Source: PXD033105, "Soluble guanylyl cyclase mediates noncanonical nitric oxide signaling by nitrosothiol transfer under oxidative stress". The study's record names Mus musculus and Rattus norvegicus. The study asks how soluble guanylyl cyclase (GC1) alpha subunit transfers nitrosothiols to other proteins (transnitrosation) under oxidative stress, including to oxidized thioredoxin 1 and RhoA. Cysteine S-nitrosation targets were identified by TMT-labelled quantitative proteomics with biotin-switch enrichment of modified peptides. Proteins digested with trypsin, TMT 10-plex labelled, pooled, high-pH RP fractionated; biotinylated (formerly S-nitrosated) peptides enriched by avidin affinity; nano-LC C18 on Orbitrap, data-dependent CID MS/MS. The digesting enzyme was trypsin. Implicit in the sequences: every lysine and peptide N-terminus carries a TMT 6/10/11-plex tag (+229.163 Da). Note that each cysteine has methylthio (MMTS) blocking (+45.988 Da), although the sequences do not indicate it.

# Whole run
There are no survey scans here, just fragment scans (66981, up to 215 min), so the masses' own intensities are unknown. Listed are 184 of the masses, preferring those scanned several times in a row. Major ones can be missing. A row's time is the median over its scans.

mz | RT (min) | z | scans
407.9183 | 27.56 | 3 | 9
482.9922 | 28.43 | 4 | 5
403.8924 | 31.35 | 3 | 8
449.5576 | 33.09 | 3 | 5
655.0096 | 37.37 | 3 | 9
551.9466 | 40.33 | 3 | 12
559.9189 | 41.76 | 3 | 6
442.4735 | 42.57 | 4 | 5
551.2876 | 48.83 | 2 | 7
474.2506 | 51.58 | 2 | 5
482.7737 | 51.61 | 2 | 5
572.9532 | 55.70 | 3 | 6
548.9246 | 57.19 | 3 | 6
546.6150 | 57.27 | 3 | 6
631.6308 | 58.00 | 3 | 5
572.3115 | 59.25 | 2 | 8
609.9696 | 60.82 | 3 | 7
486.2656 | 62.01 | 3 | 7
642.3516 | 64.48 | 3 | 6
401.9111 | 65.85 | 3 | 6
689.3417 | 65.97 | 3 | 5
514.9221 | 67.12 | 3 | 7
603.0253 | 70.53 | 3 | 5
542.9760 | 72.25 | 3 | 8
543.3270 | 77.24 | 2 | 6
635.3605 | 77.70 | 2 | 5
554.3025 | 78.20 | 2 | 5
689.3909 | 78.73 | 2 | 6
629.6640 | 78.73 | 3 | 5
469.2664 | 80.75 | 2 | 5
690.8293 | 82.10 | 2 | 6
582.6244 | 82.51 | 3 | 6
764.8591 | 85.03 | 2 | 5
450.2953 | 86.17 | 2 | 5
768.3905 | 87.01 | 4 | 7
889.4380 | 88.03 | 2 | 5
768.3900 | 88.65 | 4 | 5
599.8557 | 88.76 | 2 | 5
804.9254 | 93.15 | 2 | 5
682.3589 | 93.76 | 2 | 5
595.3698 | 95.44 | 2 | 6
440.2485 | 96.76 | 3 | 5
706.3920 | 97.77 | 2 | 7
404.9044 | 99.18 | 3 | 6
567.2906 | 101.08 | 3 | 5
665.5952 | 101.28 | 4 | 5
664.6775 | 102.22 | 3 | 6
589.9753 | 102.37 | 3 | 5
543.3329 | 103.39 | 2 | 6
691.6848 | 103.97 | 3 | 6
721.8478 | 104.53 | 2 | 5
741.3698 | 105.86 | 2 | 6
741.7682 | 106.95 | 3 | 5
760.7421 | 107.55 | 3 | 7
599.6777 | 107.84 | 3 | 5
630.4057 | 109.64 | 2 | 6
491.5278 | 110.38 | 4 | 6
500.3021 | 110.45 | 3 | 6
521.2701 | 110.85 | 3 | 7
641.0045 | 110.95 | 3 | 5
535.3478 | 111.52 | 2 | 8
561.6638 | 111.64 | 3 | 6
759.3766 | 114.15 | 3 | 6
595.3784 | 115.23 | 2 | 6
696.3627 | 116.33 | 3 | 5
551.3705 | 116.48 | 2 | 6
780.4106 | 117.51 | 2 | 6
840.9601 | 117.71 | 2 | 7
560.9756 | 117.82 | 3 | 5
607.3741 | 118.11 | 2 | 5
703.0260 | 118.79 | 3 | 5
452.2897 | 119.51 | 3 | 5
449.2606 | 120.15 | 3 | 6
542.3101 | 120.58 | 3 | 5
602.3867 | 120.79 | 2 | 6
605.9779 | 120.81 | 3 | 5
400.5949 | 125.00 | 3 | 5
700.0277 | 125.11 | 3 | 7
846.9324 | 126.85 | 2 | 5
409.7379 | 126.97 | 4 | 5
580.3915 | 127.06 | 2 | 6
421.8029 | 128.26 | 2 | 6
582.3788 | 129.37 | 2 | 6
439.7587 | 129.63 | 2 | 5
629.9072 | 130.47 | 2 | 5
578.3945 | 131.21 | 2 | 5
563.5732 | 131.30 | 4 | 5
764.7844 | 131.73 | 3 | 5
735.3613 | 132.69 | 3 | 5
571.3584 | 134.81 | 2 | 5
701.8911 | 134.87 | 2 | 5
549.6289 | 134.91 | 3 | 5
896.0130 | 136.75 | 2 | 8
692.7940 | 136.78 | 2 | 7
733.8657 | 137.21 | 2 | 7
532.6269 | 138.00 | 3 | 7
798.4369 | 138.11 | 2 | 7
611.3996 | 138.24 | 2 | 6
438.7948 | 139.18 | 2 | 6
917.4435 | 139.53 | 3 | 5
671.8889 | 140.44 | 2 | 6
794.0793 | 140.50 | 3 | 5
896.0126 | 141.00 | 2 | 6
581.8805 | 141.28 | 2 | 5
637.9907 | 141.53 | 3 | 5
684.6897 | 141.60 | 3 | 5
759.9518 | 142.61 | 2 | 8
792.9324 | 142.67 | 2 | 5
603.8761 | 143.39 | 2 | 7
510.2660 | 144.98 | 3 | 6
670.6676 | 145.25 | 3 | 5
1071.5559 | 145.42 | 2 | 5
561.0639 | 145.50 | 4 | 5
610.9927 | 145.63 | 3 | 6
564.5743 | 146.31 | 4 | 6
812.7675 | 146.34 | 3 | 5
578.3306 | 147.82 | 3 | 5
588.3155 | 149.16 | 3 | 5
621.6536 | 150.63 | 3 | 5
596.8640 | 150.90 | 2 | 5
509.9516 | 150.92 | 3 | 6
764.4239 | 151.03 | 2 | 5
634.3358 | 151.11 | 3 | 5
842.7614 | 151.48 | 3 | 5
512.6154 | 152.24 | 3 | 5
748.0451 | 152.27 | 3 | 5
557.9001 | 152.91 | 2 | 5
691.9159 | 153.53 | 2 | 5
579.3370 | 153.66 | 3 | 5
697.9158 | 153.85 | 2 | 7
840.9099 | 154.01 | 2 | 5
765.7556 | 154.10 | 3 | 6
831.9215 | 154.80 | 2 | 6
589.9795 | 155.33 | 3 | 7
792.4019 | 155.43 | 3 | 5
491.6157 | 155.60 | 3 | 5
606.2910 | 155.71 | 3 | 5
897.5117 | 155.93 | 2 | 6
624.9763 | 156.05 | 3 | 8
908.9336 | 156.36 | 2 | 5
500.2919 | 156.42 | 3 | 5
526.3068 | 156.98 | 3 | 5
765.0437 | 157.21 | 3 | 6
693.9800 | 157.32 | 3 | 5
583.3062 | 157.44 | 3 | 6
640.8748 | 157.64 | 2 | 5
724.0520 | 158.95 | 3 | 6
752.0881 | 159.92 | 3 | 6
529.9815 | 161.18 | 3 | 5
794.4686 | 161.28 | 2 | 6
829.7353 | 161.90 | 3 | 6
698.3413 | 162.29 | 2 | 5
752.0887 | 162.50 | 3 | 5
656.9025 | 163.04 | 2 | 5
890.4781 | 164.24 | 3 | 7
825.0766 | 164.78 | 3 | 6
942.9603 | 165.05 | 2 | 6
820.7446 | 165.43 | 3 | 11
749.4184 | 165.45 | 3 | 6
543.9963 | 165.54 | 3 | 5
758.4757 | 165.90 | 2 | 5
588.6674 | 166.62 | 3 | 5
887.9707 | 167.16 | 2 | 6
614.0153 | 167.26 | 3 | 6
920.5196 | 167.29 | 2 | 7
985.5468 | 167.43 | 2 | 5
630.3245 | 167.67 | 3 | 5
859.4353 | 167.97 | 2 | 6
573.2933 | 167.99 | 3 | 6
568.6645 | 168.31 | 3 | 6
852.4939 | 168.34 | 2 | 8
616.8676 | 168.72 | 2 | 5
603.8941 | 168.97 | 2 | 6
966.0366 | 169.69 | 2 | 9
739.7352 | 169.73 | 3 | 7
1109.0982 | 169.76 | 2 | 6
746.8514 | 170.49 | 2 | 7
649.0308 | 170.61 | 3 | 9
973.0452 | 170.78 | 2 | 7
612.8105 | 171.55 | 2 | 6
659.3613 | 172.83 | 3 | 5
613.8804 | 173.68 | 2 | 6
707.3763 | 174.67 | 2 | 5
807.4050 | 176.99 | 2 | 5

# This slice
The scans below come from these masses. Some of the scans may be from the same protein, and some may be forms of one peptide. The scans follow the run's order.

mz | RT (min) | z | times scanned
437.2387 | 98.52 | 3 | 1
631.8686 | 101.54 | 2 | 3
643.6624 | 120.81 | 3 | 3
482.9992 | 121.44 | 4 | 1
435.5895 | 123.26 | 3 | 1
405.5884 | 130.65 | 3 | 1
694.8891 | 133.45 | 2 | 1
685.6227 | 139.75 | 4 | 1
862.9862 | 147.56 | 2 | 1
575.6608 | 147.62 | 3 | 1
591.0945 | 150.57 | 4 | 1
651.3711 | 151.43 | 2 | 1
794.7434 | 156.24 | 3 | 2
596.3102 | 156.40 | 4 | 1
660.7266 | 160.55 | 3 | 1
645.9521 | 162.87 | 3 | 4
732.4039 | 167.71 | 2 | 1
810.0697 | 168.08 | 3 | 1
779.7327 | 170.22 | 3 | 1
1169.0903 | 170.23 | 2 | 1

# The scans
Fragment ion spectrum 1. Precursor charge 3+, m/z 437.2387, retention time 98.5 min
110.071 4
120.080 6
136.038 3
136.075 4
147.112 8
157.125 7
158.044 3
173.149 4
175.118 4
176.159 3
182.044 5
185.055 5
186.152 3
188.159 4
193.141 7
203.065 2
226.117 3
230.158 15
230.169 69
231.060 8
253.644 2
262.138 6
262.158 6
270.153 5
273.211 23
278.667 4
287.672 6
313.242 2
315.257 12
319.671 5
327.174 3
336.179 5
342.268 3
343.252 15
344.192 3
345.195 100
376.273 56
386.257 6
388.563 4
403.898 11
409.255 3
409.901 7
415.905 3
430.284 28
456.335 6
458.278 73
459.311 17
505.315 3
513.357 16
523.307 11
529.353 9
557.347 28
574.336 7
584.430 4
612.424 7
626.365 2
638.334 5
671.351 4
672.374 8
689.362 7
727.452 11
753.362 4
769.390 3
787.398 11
Fragment ions: {"376.273": "y1", "523.307": "y2", "262.158": "y2²⁺", "345.195": "b1", "458.278": "b2", "787.398": "b5", "459.311": "y2-CH4SO", "230.158": "y2-CH4SO²⁺", "253.644": "y2-NH3²⁺", "769.390": "b5-H2O", "430.284": "a2", "415.905": "precursor-CH4SO³⁺", "203.065": "internal-DD-CO", "231.060": "internal-DD", "230.169": "tag ion"}
Best candidate: DLDDVM(ox)K, probability 65%; or DLDVDM(ox)K, probability 20%; or another sequence or form, probability 15%
From: Leucine-rich repeat-containing protein 4B (Lrrc4b, P0CC10, Rattus norvegicus), if the peptide is right

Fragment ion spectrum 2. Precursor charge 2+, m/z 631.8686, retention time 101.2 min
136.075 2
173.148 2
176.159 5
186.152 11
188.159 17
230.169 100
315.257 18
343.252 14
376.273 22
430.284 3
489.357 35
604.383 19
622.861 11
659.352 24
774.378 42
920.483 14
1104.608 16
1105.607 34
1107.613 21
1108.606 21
Fragment ions: {"376.273": "y1", "489.357": "y2", "604.383": "y3", "920.483": "y6", "343.252": "b1", "430.284": "b2", "659.352": "b4", "774.378": "b5", "315.257": "a1", "622.861": "precursor-H2O²⁺", "230.169": "tag ion"}
Best candidate: LSNDDIK, probability 99%
From: 72 kDa type IV collagenase (Mmp2, P33436, Rattus norvegicus)

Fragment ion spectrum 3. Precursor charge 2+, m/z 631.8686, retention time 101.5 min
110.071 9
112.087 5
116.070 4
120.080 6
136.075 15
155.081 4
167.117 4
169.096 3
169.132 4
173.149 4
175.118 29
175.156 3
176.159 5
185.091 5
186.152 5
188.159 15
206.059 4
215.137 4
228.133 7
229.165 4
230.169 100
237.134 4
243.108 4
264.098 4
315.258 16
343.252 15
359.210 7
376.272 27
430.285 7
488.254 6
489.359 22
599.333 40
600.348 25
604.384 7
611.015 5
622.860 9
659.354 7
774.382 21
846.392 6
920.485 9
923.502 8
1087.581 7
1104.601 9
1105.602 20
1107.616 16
The same precursor as scan 2 and at about the same time. Recurring here: that scan's b1, b2, b4, b5, y1, y2, y3 and y6.
Fragment ions: {"376.272": "y1", "489.359": "y2", "604.384": "y3", "920.485": "y6", "343.252": "b1", "430.285": "b2", "659.354": "b4", "774.382": "b5", "315.258": "a1", "622.860": "precursor-H2O²⁺", "230.169": "tag ion"}
Best candidate: LSNDDIK, probability 98%
From: 72 kDa type IV collagenase (Mmp2, P33436, Rattus norvegicus)

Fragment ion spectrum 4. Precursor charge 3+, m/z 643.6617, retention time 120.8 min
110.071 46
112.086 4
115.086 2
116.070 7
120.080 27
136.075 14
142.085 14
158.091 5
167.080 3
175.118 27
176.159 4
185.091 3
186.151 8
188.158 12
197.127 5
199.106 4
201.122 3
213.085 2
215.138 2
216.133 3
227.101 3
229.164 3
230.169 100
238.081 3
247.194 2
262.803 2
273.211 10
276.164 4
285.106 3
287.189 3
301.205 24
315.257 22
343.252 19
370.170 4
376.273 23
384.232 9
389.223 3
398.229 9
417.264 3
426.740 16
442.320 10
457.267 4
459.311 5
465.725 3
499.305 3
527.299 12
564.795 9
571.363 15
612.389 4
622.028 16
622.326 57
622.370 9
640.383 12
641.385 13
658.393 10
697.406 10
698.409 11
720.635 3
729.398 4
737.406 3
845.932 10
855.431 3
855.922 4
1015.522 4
Fragment ions: {"376.273": "y1", "465.725": "y5²⁺", "343.252": "b1", "442.320": "b2", "571.363": "b3", "658.393": "b4", "398.229": "b5²⁺", "426.740": "b6²⁺", "564.795": "b8²⁺", "459.311": "y2-CH4SO", "622.370": "y3-CH4SO", "640.383": "b4-H2O", "389.223": "b5-H2O²⁺", "315.257": "a1", "622.326": "precursor-CH4SO³⁺", "110.071": "imm(H)", "120.080": "imm(F)", "136.075": "imm(Y)", "230.169": "tag ion"}
Best candidate: LVESHGFEDYM(ox)K, probability 99%
From: Fatty acid-binding protein 5 (Fabp5, P55053, Rattus norvegicus)

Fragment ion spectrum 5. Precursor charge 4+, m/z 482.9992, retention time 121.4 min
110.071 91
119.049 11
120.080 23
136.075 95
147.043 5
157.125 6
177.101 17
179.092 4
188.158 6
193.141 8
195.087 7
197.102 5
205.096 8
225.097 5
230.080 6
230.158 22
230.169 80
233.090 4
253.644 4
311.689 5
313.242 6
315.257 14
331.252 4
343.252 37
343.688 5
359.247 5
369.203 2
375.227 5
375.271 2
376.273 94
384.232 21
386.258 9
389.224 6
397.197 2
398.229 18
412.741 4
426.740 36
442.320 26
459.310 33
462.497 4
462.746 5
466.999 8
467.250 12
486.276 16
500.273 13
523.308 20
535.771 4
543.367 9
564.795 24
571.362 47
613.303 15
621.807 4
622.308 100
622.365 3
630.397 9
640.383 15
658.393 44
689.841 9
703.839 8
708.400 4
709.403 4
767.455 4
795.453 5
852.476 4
Same neutral mass as scan 4, at another charge. Shared peaks include scan 4's b1, b2, b3, b4, b5²⁺, b6²⁺, b8²⁺ and y1.
Fragment ions: {"376.273": "y1", "523.308": "y2", "343.688": "y3²⁺", "343.252": "b1", "442.320": "b2", "571.362": "b3", "658.393": "b4", "795.453": "b5", "398.229": "b5²⁺", "852.476": "b6", "426.740": "b6²⁺", "500.273": "b7²⁺", "564.795": "b8²⁺", "622.308": "b9²⁺", "703.839": "b10²⁺", "359.247": "y1-NH3", "459.310": "y2-CH4SO", "253.644": "y2-NH3²⁺", "311.689": "y3-CH4SO²⁺", "640.383": "b4-H2O", "389.224": "b5-H2O²⁺", "613.303": "b9-H2O²⁺", "315.257": "a1", "543.367": "a3", "630.397": "a4", "767.455": "a5", "466.999": "precursor-CH4SO⁴⁺", "177.101": "internal-GF-CO", "195.087": "internal-HG", "197.102": "internal-SH-CO", "205.096": "internal-GF", "225.097": "internal-SH", "110.071": "imm(H)", "120.080": "imm(F)", "136.075": "imm(Y)", "230.169": "tag ion", "467.250": "precursor-CH4SO⁴⁺ 13C"}
Best candidate: LVESHGFEDYM(ox)K, probability 99%
From: Fatty acid-binding protein 5 (Fabp5, P55053, Rattus norvegicus)

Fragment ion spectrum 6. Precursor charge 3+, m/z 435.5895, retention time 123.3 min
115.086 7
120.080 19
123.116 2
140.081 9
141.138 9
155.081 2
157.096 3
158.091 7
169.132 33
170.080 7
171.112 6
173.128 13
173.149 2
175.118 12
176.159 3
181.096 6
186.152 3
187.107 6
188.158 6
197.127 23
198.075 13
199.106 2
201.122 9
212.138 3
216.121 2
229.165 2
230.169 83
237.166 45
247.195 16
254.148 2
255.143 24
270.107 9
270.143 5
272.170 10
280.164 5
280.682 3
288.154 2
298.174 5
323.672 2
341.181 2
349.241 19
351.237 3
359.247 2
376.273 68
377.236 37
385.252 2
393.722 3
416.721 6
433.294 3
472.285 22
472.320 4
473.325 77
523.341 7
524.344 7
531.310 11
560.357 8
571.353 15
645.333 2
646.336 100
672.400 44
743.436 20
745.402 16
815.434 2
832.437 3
Fragment ions: {"376.273": "y1", "473.325": "y2", "237.166": "y2²⁺", "560.357": "y3", "280.682": "y3²⁺", "377.236": "b1", "531.310": "b3", "646.336": "b4", "745.402": "b5", "832.437": "b6", "359.247": "y1-NH3", "272.170": "y3-NH3²⁺", "349.241": "a1", "155.081": "internal-PG", "187.107": "internal-VS", "270.107": "internal-PGD", "120.080": "imm(F)", "230.169": "tag ion"}
Best candidate: FPGDVSPK, probability 99%
From: 72 kDa type IV collagenase (Mmp2, P33436, Rattus norvegicus)

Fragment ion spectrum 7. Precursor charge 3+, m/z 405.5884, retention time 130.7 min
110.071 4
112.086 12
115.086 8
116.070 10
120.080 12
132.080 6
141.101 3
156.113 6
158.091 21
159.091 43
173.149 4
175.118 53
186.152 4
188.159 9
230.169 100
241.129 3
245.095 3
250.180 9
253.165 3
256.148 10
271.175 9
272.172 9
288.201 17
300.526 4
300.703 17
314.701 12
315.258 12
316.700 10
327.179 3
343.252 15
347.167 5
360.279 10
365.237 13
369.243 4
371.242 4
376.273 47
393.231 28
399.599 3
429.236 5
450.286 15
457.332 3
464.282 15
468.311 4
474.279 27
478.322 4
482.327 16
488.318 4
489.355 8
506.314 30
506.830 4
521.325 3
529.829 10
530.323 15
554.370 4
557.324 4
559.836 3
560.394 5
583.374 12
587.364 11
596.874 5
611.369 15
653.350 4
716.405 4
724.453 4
Fragment ions: {"175.118": "y1", "288.201": "y2", "474.279": "y3", "587.364": "y4", "716.405": "y5", "343.252": "b1", "250.180": "b2²⁺", "314.701": "b3²⁺", "371.242": "b4²⁺", "464.282": "b5²⁺", "158.091": "y1-NH3", "271.175": "y2-NH3", "482.327": "b2-NH3", "611.369": "b3-NH3", "724.453": "b4-NH3", "315.258": "a1", "112.086": "imm(R-NH3)", "159.091": "imm(W)", "230.169": "tag ion"}
Best candidate: LRELWLR, probability 99%
From: Leucine-rich repeat-containing protein 4B (Lrrc4b, P0CC10, Rattus norvegicus) (or a close relative)

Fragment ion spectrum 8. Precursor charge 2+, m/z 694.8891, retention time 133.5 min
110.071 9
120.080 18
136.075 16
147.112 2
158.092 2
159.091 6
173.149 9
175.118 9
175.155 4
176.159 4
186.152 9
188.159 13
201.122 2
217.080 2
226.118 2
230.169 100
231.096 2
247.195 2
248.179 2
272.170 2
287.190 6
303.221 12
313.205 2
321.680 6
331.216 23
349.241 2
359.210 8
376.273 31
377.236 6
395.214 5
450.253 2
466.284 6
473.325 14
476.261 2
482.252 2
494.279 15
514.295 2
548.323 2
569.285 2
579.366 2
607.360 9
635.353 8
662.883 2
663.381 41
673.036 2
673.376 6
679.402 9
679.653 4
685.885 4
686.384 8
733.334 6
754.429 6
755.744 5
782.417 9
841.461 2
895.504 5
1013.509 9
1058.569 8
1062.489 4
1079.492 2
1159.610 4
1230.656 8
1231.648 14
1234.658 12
Fragment ions: {"376.273": "y1", "548.323": "y3", "635.353": "y4", "782.417": "y5", "895.504": "y6", "1058.569": "y7", "331.216": "b1", "494.279": "b2", "607.360": "b3", "754.429": "b4", "841.461": "b5", "1013.509": "b7", "303.221": "a1", "466.284": "a2", "579.366": "a3", "685.885": "precursor-H2O²⁺", "686.384": "precursor-NH3²⁺", "120.080": "imm(F)", "136.075": "imm(Y)", "230.169": "tag ion"}
Best candidate: TYIFSGDK, probability 99%
From: 72 kDa type IV collagenase (Mmp2, P33436, Rattus norvegicus)

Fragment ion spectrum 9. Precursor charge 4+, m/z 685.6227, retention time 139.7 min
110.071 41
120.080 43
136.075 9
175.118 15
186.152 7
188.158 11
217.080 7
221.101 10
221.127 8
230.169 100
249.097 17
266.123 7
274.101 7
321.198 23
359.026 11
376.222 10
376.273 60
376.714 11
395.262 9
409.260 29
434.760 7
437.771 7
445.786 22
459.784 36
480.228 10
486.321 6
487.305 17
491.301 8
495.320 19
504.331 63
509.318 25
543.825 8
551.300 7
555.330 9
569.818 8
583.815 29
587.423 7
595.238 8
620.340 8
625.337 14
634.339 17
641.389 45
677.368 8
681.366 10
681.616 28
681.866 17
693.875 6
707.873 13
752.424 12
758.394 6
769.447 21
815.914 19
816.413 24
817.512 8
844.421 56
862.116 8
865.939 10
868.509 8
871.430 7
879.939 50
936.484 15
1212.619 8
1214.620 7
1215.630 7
Fragment ions: {"376.273": "y1", "504.331": "y2", "641.389": "y3", "321.198": "y3²⁺", "769.447": "y4", "868.509": "y5", "434.760": "y5²⁺", "491.301": "y6²⁺", "555.330": "y8²⁺", "587.423": "b1", "817.512": "b3", "409.260": "b3²⁺", "459.784": "b4²⁺", "509.318": "b5²⁺", "583.815": "b6²⁺", "634.339": "b7²⁺", "707.873": "b8²⁺", "758.394": "b9²⁺", "815.914": "b10²⁺", "844.421": "b11²⁺", "879.939": "b12²⁺", "936.484": "b13²⁺", "486.321": "y2-H2O", "487.305": "y2-NH3", "752.424": "y4-NH3", "376.714": "y4-NH3²⁺", "625.337": "b7-H2O²⁺", "871.430": "b12-NH3²⁺", "681.366": "precursor-NH3⁴⁺", "217.080": "internal-TD", "266.123": "internal-QH", "274.101": "internal-TDG", "110.071": "imm(H)", "120.080": "imm(F)", "230.169": "tag ion", "681.616": "precursor-NH3⁴⁺ 13C", "681.866": "precursor-NH3⁴⁺ 13C2", "816.413": "b10²⁺ 13C"}
Best candidate: KTETVCTFTDGALVQHQK, probability 99%
From: Fatty acid-binding protein 5 (Fabp5, P55053, Rattus norvegicus)

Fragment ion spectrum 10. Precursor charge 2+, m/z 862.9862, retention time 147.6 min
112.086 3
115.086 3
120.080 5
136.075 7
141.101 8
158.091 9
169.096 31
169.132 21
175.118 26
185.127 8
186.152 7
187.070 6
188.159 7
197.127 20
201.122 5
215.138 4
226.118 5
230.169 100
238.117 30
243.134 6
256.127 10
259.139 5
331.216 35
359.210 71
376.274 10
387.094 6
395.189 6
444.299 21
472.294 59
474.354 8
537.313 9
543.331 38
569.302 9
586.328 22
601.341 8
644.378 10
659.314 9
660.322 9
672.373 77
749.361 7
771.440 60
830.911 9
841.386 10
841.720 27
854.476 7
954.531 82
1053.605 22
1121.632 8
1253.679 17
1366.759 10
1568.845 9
Fragment ions: {"175.118": "y1", "586.328": "y5", "954.531": "y9", "1053.605": "y10", "1253.679": "y12", "1366.759": "y13", "359.210": "b1", "472.294": "b2", "543.331": "b3", "672.373": "b4", "771.440": "b5", "158.091": "y1-NH3", "259.139": "y2-NH3", "569.302": "y5-NH3", "1121.632": "b9-H2O", "331.216": "a1", "444.299": "a2", "644.378": "a4", "854.476": "precursor-NH3²⁺", "141.101": "internal-PA-CO", "169.096": "internal-PA", "169.132": "internal-VP-CO", "185.127": "internal-LA", "197.127": "internal-VP", "201.122": "internal-SI", "238.117": "internal-PAS-H2O", "256.127": "internal-PAS", "112.086": "imm(R-NH3)", "230.169": "tag ion"}
Best candidate: ELAEVPASIPVNTR, probability 99%
From: Leucine-rich repeat-containing protein 4B (Lrrc4b, P0CC10, Rattus norvegicus)

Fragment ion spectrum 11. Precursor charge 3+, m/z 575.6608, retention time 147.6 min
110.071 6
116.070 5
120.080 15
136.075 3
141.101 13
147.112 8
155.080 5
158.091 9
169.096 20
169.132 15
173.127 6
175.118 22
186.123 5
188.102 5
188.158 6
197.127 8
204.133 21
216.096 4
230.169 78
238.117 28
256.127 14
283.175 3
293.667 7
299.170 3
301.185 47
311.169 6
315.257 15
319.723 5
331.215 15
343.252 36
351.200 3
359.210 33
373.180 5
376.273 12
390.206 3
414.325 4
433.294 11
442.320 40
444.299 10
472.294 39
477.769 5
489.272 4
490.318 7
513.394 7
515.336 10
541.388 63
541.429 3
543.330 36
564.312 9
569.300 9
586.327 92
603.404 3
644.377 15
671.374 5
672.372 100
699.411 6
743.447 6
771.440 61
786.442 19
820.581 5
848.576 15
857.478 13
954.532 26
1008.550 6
Same neutral mass as scan 10, at another charge and at about the same time. Recurring here: that scan's b1, b2, b3, b4, b5, y1, y5 and y9.
Fragment ions: {"175.118": "y1", "390.206": "y3", "489.272": "y4", "586.327": "y5", "293.667": "y5²⁺", "699.411": "y6", "786.442": "y7", "857.478": "y8", "954.532": "y9", "477.769": "y9²⁺", "359.210": "b1", "472.294": "b2", "543.330": "b3", "672.372": "b4", "771.440": "b5", "158.091": "y1-NH3", "373.180": "y3-NH3", "569.300": "y5-NH3", "1008.550": "b8-H2O", "331.215": "a1", "444.299": "a2", "515.336": "a3", "644.377": "a4", "743.447": "a5", "141.101": "internal-PA-CO", "169.096": "internal-PA", "169.132": "internal-VP-CO", "188.102": "internal-NT-CO", "197.127": "internal-VP", "216.096": "internal-NT", "238.117": "internal-PAS-H2O", "256.127": "internal-PAS", "311.169": "internal-PVN", "230.169": "tag ion"}
Best candidate: ELAEVPASIPVNTR, probability 99%
From: Leucine-rich repeat-containing protein 4B (Lrrc4b, P0CC10, Rattus norvegicus)

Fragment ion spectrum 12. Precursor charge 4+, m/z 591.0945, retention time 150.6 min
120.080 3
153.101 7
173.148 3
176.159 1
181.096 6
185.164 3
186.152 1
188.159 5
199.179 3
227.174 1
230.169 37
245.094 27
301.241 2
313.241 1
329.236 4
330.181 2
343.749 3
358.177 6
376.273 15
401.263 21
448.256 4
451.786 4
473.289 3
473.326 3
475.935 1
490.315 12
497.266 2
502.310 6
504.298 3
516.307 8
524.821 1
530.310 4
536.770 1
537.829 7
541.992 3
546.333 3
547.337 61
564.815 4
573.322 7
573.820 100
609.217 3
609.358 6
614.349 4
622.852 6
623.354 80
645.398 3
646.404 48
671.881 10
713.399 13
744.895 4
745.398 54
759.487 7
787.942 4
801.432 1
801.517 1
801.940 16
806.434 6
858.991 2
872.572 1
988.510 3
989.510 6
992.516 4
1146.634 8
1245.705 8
Fragment ions: {"376.273": "y1", "490.315": "y2", "547.337": "y3", "646.404": "y4", "759.487": "y5", "872.572": "y6", "329.236": "b1", "343.749": "b2²⁺", "801.517": "b3", "401.263": "b3²⁺", "451.786": "b4²⁺", "516.307": "b5²⁺", "1146.634": "b6", "573.820": "b6²⁺", "1245.705": "b7", "623.354": "b7²⁺", "671.881": "b8²⁺", "745.398": "b9²⁺", "801.940": "b10²⁺", "473.289": "y2-NH3", "530.310": "y3-NH3", "564.815": "b6-H2O²⁺", "614.349": "b7-H2O²⁺", "301.241": "a1", "199.179": "internal-IL-CO", "227.174": "internal-IL", "245.094": "internal-PM(ox)", "358.177": "internal-PM(ox)I", "230.169": "tag ion"}
Best candidate: VKDTEDVPM(ox)ILVGNK, probability 99%
From: Ras-related protein Rap-1A (Rap1a, P62836, Rattus norvegicus)

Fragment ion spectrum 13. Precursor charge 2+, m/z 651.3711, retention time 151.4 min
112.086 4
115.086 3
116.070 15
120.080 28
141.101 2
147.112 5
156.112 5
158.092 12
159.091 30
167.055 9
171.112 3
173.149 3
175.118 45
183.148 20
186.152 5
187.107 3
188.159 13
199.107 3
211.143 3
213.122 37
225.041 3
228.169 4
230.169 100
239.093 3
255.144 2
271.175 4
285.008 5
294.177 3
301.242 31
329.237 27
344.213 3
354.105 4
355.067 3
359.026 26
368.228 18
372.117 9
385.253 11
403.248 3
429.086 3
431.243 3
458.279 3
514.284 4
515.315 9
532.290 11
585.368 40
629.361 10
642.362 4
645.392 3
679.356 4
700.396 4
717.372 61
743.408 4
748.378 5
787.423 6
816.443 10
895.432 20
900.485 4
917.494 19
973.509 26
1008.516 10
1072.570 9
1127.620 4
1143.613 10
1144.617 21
Fragment ions: {"175.118": "y1", "385.253": "y3", "585.368": "y5", "700.396": "y6", "787.423": "y7", "973.509": "y8", "329.237": "b1", "515.315": "b2", "717.372": "b4", "816.443": "b5", "917.494": "b6", "1127.620": "b8", "158.092": "y1-NH3", "271.175": "y2-NH3", "368.228": "y3-NH3", "301.242": "a1", "642.362": "precursor-H2O²⁺", "171.112": "internal-TP-CO", "183.148": "internal-PL-CO", "199.107": "internal-TP", "211.143": "internal-PL", "112.086": "imm(R-NH3)", "159.091": "imm(W)", "230.169": "tag ion"}
Best candidate: VWSDVTPLR, probability 99%
From: 72 kDa type IV collagenase (Mmp2, P33436, Rattus norvegicus) (or a close relative)

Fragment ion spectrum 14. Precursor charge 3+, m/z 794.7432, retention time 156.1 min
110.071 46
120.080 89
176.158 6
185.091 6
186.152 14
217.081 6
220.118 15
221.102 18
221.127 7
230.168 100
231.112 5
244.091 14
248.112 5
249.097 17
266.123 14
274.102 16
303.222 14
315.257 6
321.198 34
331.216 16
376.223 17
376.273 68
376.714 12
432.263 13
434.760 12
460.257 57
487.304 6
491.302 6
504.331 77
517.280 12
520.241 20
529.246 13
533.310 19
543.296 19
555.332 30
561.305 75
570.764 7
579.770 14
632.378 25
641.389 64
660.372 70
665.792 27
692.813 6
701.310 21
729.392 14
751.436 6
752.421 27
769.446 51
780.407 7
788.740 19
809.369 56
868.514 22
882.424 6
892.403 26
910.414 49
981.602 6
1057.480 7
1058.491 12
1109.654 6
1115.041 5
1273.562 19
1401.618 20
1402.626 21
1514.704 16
Relative to scan 9, this peptide measures about 357.25 Da lighter. The peaks in common include that scan's y2, y3, y3²⁺, y4, y5, y5²⁺, y6²⁺ and y8²⁺. Shifted by that mass: that scan's b3 to 460.257 (b2 here).
Fragment ions: {"376.273": "y1", "504.331": "y2", "641.389": "y3", "321.198": "y3²⁺", "769.446": "y4", "868.514": "y5", "434.760": "y5²⁺", "981.602": "y6", "491.302": "y6²⁺", "1109.654": "y8", "555.332": "y8²⁺", "331.216": "b1", "460.257": "b2", "561.305": "b3", "660.372": "b4", "809.369": "b5", "910.414": "b6", "1057.480": "b7", "1273.562": "b9", "1401.618": "b11", "1514.704": "b12", "487.304": "y2-NH3", "751.436": "y4-H2O", "752.421": "y4-NH3", "376.714": "y4-NH3²⁺", "543.296": "b3-H2O", "892.403": "b6-H2O", "303.222": "a1", "432.263": "a2", "533.310": "a3", "632.378": "a4", "882.424": "a6", "788.740": "precursor-H2O³⁺", "217.081": "internal-TD", "244.091": "internal-DGA", "266.123": "internal-QH", "274.102": "internal-TDG", "110.071": "imm(H)", "120.080": "imm(F)", "230.168": "tag ion", "1402.626": "b11 13C"}
Best candidate: TETVCTFTDGALVQHQK, probability 99%
From: Fatty acid-binding protein 5 (Fabp5, P55053, Rattus norvegicus)

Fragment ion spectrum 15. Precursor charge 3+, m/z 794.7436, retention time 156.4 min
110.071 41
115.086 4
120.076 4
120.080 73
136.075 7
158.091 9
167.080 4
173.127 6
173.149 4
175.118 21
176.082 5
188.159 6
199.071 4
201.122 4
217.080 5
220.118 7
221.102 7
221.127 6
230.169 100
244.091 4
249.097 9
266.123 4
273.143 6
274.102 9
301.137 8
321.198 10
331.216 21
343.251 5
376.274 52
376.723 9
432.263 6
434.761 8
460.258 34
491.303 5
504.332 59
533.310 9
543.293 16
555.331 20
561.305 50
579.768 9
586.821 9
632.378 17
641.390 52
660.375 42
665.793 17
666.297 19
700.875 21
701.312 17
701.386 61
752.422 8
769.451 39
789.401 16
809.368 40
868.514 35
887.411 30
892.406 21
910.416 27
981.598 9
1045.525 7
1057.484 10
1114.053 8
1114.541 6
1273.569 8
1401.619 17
Same precursor as scan 14 and at about the same time. Recurring here: scan 14's y3, y3²⁺, y4, y5, y5²⁺, y6, y6²⁺ and y8²⁺.
Fragment ions: {"376.274": "y1", "504.332": "y2", "641.390": "y3", "321.198": "y3²⁺", "769.451": "y4", "868.514": "y5", "434.761": "y5²⁺", "981.598": "y6", "491.303": "y6²⁺", "555.331": "y8²⁺", "331.216": "b1", "460.258": "b2", "561.305": "b3", "660.375": "b4", "809.368": "b5", "910.416": "b6", "1057.484": "b7", "1273.569": "b9", "1401.619": "b11", "752.422": "y4-NH3", "543.293": "b3-H2O", "892.406": "b6-H2O", "432.263": "a2", "533.310": "a3", "632.378": "a4", "173.127": "internal-TV-CO", "199.071": "internal-TD-H2O", "201.122": "internal-TV", "217.080": "internal-TD", "244.091": "internal-DGA", "266.123": "internal-QH", "274.102": "internal-TDG", "110.071": "imm(H)", "120.080": "imm(F)", "230.169": "tag ion"}
Best candidate: TETVCTFTDGALVQHQK, probability 99%
From: Fatty acid-binding protein 5 (Fabp5, P55053, Rattus norvegicus)

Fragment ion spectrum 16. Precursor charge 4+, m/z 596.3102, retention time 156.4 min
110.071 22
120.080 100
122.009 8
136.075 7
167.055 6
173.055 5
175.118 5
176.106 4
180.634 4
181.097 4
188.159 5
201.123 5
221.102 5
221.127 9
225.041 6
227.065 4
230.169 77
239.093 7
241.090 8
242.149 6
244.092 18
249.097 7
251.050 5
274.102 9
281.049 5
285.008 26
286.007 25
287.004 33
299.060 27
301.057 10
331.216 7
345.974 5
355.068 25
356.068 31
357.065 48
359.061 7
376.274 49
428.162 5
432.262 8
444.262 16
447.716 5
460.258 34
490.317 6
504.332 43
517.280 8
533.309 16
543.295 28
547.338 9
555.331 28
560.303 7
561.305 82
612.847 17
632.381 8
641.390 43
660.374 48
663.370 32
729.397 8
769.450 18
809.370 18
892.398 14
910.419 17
The same neutral mass as scan 15, at another charge and at about the same time. Recurring here: that scan's b4, b5, b6, y1, y2, y3, y4 and y8²⁺.
Fragment ions: {"376.274": "y1", "504.332": "y2", "641.390": "y3", "769.450": "y4", "555.331": "y8²⁺", "612.847": "y9²⁺", "663.370": "y10²⁺", "331.216": "b1", "460.258": "b2", "561.305": "b3", "660.374": "b4", "809.370": "b5", "910.419": "b6", "543.295": "b3-H2O", "892.398": "b6-H2O", "432.262": "a2", "533.309": "a3", "632.381": "a4", "173.055": "internal-DG", "201.123": "internal-TV", "242.149": "internal-GAL", "244.092": "internal-DGA", "251.050": "internal-CT", "274.102": "internal-TDG", "110.071": "imm(H)", "120.080": "imm(F)", "230.169": "tag ion"}
Best candidate: TETVCTFTDGALVQHQK, probability 99%
From: Fatty acid-binding protein 5 (Fabp5, P55053, Rattus norvegicus)

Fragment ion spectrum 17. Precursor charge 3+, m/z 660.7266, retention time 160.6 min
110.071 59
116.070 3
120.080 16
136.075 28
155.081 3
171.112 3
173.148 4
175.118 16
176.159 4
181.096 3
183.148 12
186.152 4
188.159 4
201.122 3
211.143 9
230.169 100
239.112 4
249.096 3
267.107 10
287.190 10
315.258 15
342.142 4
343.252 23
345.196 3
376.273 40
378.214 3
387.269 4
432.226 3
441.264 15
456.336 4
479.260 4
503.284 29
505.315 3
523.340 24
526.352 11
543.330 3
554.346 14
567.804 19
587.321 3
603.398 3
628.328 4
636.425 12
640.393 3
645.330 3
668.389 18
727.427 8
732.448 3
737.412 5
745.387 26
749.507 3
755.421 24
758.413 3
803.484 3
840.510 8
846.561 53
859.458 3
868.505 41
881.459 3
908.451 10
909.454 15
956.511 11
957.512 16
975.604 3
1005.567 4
Fragment ions: {"376.273": "y1", "523.340": "y2", "636.425": "y3", "749.507": "y4", "846.561": "y5", "975.604": "y6", "287.190": "b1", "441.264": "b3", "554.346": "b4", "668.389": "b5", "755.421": "b6", "868.505": "b7", "1005.567": "b8", "503.284": "b8²⁺", "567.804": "b9²⁺", "737.412": "b6-H2O", "526.352": "a4", "640.393": "a5", "727.427": "a6", "840.510": "a7", "155.081": "internal-PG", "171.112": "internal-GL", "183.148": "internal-PL-CO", "201.122": "internal-SI", "211.143": "internal-PL", "239.112": "internal-HE-CO", "249.096": "internal-HE-H2O", "267.107": "internal-HE", "110.071": "imm(H)", "120.080": "imm(F)", "230.169": "tag ion"}
Best candidate: GPGLNSIHEPLLFK, probability 99%
From: Leucine-rich repeat-containing protein 4B (Lrrc4b, P0CC10, Rattus norvegicus)

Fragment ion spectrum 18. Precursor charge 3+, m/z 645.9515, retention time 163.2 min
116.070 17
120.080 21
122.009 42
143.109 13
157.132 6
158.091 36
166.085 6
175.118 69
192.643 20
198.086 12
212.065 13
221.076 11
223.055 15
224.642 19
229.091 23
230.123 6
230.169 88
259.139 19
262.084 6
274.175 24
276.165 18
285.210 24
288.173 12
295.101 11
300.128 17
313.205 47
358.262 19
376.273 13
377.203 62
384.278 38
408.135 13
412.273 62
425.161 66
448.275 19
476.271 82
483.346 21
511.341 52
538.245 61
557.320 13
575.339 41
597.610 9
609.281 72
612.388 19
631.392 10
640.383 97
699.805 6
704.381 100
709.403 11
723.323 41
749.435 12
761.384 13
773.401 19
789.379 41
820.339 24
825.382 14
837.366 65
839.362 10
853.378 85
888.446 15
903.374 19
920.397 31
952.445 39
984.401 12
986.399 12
Fragment ions: {"175.118": "y1", "276.165": "y2", "425.161": "y3", "538.245": "y4", "609.281": "y5", "723.323": "y6", "837.366": "y7", "984.401": "y8", "377.203": "b1", "476.271": "b2", "575.339": "b3", "704.381": "b4", "853.378": "b5", "952.445": "b6", "158.091": "y1-NH3", "259.139": "y2-NH3", "408.135": "y3-NH3", "820.339": "y7-NH3", "920.397": "y8-CH4SO", "412.273": "b2-CH4SO", "511.341": "b3-CH4SO", "640.383": "b4-CH4SO", "789.379": "b5-CH4SO", "888.446": "b6-CH4SO", "448.275": "a2", "825.382": "a5", "229.091": "internal-NN", "262.084": "internal-M(ox)N", "300.128": "internal-NNA", "230.169": "tag ion"}
Best candidate: M(ox)VVECVM(ox)NNAICTR, probability 99%
From: Fatty acid-binding protein 5 (Fabp5, P55053, Rattus norvegicus)

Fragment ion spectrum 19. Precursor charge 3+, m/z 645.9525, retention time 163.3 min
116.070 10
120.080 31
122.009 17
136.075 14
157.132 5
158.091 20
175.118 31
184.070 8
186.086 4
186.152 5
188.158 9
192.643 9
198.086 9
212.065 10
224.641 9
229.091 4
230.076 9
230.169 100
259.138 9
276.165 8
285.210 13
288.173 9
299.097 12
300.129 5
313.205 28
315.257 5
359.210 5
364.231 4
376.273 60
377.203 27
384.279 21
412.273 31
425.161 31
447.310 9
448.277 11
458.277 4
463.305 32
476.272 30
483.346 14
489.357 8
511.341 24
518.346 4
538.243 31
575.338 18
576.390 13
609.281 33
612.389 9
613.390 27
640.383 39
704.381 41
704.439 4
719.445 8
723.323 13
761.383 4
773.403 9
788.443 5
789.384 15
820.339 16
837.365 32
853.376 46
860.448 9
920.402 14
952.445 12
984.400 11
The same precursor as scan 18 and at about the same time. The peaks in common include that scan's y1, y2, y3, y4, y5, y6, y7 and y8.
Fragment ions: {"175.118": "y1", "276.165": "y2", "425.161": "y3", "538.243": "y4", "609.281": "y5", "723.323": "y6", "837.365": "y7", "984.400": "y8", "377.203": "b1", "476.272": "b2", "575.338": "b3", "704.381": "b4", "853.376": "b5", "952.445": "b6", "158.091": "y1-NH3", "259.138": "y2-NH3", "820.339": "y7-NH3", "920.402": "y8-CH4SO", "412.273": "b2-CH4SO", "511.341": "b3-CH4SO", "640.383": "b4-CH4SO", "789.384": "b5-CH4SO", "448.277": "a2", "300.129": "internal-NNA", "230.169": "tag ion"}
Best candidate: M(ox)VVECVM(ox)NNAICTR, probability 99%
From: Fatty acid-binding protein 5 (Fabp5, P55053, Rattus norvegicus)

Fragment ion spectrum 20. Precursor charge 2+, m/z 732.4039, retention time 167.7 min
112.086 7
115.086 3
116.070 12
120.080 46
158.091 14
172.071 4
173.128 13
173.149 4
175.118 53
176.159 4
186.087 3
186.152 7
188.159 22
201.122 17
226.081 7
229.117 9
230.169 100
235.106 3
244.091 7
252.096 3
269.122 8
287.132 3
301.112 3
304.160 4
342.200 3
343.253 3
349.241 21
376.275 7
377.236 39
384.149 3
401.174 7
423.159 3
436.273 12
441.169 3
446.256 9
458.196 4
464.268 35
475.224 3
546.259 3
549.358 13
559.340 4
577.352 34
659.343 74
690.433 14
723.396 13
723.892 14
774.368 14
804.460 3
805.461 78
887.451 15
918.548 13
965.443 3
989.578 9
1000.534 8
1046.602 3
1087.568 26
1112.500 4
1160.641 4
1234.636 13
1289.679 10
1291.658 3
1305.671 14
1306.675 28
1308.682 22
Fragment ions: {"175.118": "y1", "304.160": "y2", "475.224": "y4", "546.259": "y5", "659.343": "y6", "774.368": "y7", "887.451": "y8", "1000.534": "y9", "1087.568": "y10", "377.236": "b1", "464.268": "b2", "577.352": "b3", "690.433": "b4", "805.461": "b5", "918.548": "b6", "989.578": "b7", "1046.602": "b8", "1160.641": "b9", "1289.679": "b10", "158.091": "y1-NH3", "287.132": "y2-NH3", "401.174": "y3-NH3", "458.196": "y4-NH3", "446.256": "b2-H2O", "559.340": "b3-H2O", "349.241": "a1", "436.273": "a2", "549.358": "a3", "723.396": "precursor-H2O²⁺", "723.892": "precursor-NH3²⁺", "172.071": "internal-GN", "173.128": "internal-SL-CO", "201.122": "internal-SL", "226.081": "internal-NE-H2O", "229.117": "internal-ID", "244.091": "internal-NE", "301.112": "internal-GNE", "342.200": "internal-LID", "112.086": "imm(R-NH3)", "120.080": "imm(F)", "230.169": "tag ion"}
Best candidate: FSLIDLAGNER, probability 99%
From: Kinesin-like protein KIF2A (Kif2a, Q9WV63, Rattus norvegicus)

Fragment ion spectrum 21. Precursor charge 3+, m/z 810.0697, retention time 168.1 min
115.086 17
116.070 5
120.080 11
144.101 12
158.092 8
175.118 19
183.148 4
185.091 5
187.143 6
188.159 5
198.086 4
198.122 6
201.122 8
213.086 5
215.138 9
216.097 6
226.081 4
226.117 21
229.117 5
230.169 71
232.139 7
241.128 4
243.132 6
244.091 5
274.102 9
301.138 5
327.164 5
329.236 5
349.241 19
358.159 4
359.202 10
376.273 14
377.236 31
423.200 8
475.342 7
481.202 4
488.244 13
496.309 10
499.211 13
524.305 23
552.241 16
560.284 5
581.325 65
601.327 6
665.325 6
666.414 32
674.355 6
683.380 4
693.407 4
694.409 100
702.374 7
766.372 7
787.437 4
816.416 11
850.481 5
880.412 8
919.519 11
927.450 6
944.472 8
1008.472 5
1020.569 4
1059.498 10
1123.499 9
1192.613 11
Fragment ions: {"175.118": "y1", "423.200": "y3", "552.241": "y4", "665.325": "y5", "766.372": "y6", "880.412": "y7", "1008.472": "y8", "1123.499": "y9", "377.236": "b1", "524.305": "b2", "581.325": "b3", "694.409": "b4", "919.519": "b6", "1020.569": "b7", "1192.613": "b9", "158.092": "y1-NH3", "359.202": "y3-CH4SO", "488.244": "y4-CH4SO", "601.327": "y5-CH4SO", "702.374": "y6-CH4SO", "816.416": "y7-CH4SO", "944.472": "y8-CH4SO", "1059.498": "y9-CH4SO", "349.241": "a1", "496.309": "a2", "666.414": "a4", "187.143": "internal-TI-CO", "198.086": "internal-NT-H2O", "198.122": "internal-PQ-CO", "201.122": "internal-DL-CO", "215.138": "internal-TI", "216.097": "internal-NT", "226.117": "internal-PQ", "229.117": "internal-DL", "243.132": "internal-IE", "244.091": "internal-DQ", "274.102": "internal-TGD", "327.164": "internal-PQT", "499.211": "internal-PQTGD", "120.080": "imm(F)", "230.169": "tag ion"}
Best candidate: FFGLPQTGDLDQNTIETM(ox)R, probability 99%
From: 72 kDa type IV collagenase (Mmp2, P33436, Rattus norvegicus)

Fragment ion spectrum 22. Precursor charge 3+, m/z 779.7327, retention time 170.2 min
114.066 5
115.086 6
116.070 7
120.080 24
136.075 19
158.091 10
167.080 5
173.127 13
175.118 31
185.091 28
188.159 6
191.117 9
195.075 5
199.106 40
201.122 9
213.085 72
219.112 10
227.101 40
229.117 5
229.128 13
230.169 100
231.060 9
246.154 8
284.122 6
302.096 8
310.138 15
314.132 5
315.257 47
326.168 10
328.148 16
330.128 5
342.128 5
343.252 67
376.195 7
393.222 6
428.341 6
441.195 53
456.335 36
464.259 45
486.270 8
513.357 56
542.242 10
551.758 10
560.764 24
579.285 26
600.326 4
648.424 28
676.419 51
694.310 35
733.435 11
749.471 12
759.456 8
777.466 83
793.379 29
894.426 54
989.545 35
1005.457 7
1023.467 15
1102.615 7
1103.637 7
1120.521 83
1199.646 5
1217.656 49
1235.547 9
Fragment ions: {"175.118": "y1", "246.154": "y2", "393.222": "y3", "464.259": "y4", "579.285": "y5", "694.310": "y6", "793.379": "y7", "894.426": "y8", "1023.467": "y9", "1120.521": "y10", "560.764": "y10²⁺", "1235.547": "y11", "343.252": "b1", "456.335": "b2", "513.357": "b3", "676.419": "b4", "777.466": "b5", "989.545": "b7", "1217.656": "b9", "158.091": "y1-NH3", "229.128": "y2-NH3", "376.195": "y3-NH3", "1005.457": "y9-H2O", "551.758": "y10-H2O²⁺", "759.456": "b5-H2O", "1199.646": "b9-H2O", "315.257": "a1", "428.341": "a2", "648.424": "a4", "749.471": "a5", "173.127": "internal-TV-CO", "185.091": "internal-PD-CO", "191.117": "internal-AF-CO", "199.106": "internal-TP", "201.122": "internal-TV", "213.085": "internal-PD", "219.112": "internal-AF", "227.101": "internal-PE", "229.117": "internal-DL", "231.060": "internal-DD", "302.096": "internal-DDA", "310.138": "internal-PET-H2O", "314.132": "internal-TPD", "326.168": "internal-PDL", "328.148": "internal-PET", "330.128": "internal-VDD", "342.128": "internal-DPE", "441.195": "internal-PDLD", "542.242": "internal-PETVD", "120.080": "imm(F)", "136.075": "imm(Y)", "230.169": "tag ion"}
Best candidate: IIGYTPDLDPETVDDAFAR, probability 90%
From: 72 kDa type IV collagenase (Mmp2, P33436, Rattus norvegicus)

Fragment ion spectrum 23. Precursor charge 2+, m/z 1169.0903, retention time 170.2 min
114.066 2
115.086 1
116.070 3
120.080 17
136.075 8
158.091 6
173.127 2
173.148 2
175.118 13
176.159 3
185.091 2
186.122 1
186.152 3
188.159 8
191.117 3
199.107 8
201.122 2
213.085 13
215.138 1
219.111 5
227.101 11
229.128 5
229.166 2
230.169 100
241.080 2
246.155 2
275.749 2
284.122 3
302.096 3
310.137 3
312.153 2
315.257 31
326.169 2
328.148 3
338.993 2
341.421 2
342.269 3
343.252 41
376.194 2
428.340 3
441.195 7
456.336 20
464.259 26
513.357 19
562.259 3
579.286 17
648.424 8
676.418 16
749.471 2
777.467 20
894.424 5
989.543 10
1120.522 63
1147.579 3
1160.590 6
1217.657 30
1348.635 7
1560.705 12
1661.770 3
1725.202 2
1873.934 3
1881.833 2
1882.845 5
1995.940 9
The same neutral mass as scan 22, at another charge and at about the same time. Recurring here: scan 22's b7, b9, y1, y2, y4, y5, y8 and y10.
Fragment ions: {"175.118": "y1", "246.155": "y2", "464.259": "y4", "579.286": "y5", "894.424": "y8", "1120.522": "y10", "1348.635": "y12", "1560.705": "y14", "1661.770": "y15", "1881.833": "y17", "343.252": "b1", "456.336": "b2", "513.357": "b3", "676.418": "b4", "777.467": "b5", "989.543": "b7", "1217.657": "b9", "1873.934": "b15", "158.091": "y1-NH3", "229.128": "y2-NH3", "376.194": "y3-NH3", "562.259": "y5-NH3", "315.257": "a1", "428.340": "a2", "648.424": "a4", "749.471": "a5", "173.127": "internal-TV-CO", "185.091": "internal-PD-CO", "191.117": "internal-AF-CO", "199.107": "internal-TP", "201.122": "internal-TV", "213.085": "internal-PD", "219.111": "internal-AF", "227.101": "internal-PE", "302.096": "internal-DDA", "310.137": "internal-PET-H2O", "326.169": "internal-PDL", "328.148": "internal-PET", "441.195": "internal-PDLD", "120.080": "imm(F)", "136.075": "imm(Y)", "230.169": "tag ion", "1882.845": "y17 13C"}
Best candidate: IIGYTPDLDPETVDDAFAR, probability 99%
From: 72 kDa type IV collagenase (Mmp2, P33436, Rattus norvegicus)

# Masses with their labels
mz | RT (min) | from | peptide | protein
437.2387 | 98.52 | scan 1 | DLDDVM(ox)K (uncertain) | Lrrc4b, if the peptide is right
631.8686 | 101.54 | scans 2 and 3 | LSNDDIK | Mmp2
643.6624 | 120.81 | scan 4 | LVESHGFEDYM(ox)K | Fabp5
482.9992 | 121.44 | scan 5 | LVESHGFEDYM(ox)K | Fabp5
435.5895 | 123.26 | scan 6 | FPGDVSPK | Mmp2
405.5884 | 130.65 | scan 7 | LRELWLR | Lrrc4b (or a close relative)
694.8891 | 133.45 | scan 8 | TYIFSGDK | Mmp2
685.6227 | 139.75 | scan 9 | KTETVCTFTDGALVQHQK | Fabp5
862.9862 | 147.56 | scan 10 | ELAEVPASIPVNTR | Lrrc4b
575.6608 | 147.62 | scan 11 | ELAEVPASIPVNTR | Lrrc4b
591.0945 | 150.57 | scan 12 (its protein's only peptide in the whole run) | VKDTEDVPM(ox)ILVGNK | Rap1a (rests on one peptide)
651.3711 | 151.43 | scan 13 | VWSDVTPLR | Mmp2 (or a close relative)
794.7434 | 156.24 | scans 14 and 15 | TETVCTFTDGALVQHQK | Fabp5
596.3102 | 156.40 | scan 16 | TETVCTFTDGALVQHQK | Fabp5
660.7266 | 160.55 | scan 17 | GPGLNSIHEPLLFK | Lrrc4b
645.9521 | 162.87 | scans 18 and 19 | M(ox)VVECVM(ox)NNAICTR | Fabp5
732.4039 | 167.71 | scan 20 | FSLIDLAGNER | Kif2a
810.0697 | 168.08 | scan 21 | FFGLPQTGDLDQNTIETM(ox)R | Mmp2
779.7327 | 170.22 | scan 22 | IIGYTPDLDPETVDDAFAR | Mmp2
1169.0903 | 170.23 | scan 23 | IIGYTPDLDPETVDDAFAR | Mmp2

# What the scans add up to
- Scans 2, 3, 6, 8, 13, 21, 22 and 23: 6 peptides of 72 kDa type IV collagenase (Mmp2, P33436, Rattus norvegicus). These scans cover residues 37-44, 80-98, 128-146, 150-158, 433-439 and 582-589 of its 662 residues. 1 of the peptides could also come from a close relative.
- Scans 4, 5, 9, 14, 15, 16, 18 and 19: 4 peptides of Fatty acid-binding protein 5 (Fabp5, P55053, Rattus norvegicus). These scans cover residues 13-24, 82-99 and 116-129 of its 135 residues.
- Scans 7, 10, 11 and 17: 3 peptides of Leucine-rich repeat-containing protein 4B (Lrrc4b, P0CC10, Rattus norvegicus). These scans cover residues 78-91, 162-168 and 684-697 of its 709 residues. 1 of the peptides could also come from a close relative. Scan 1 may belong here too.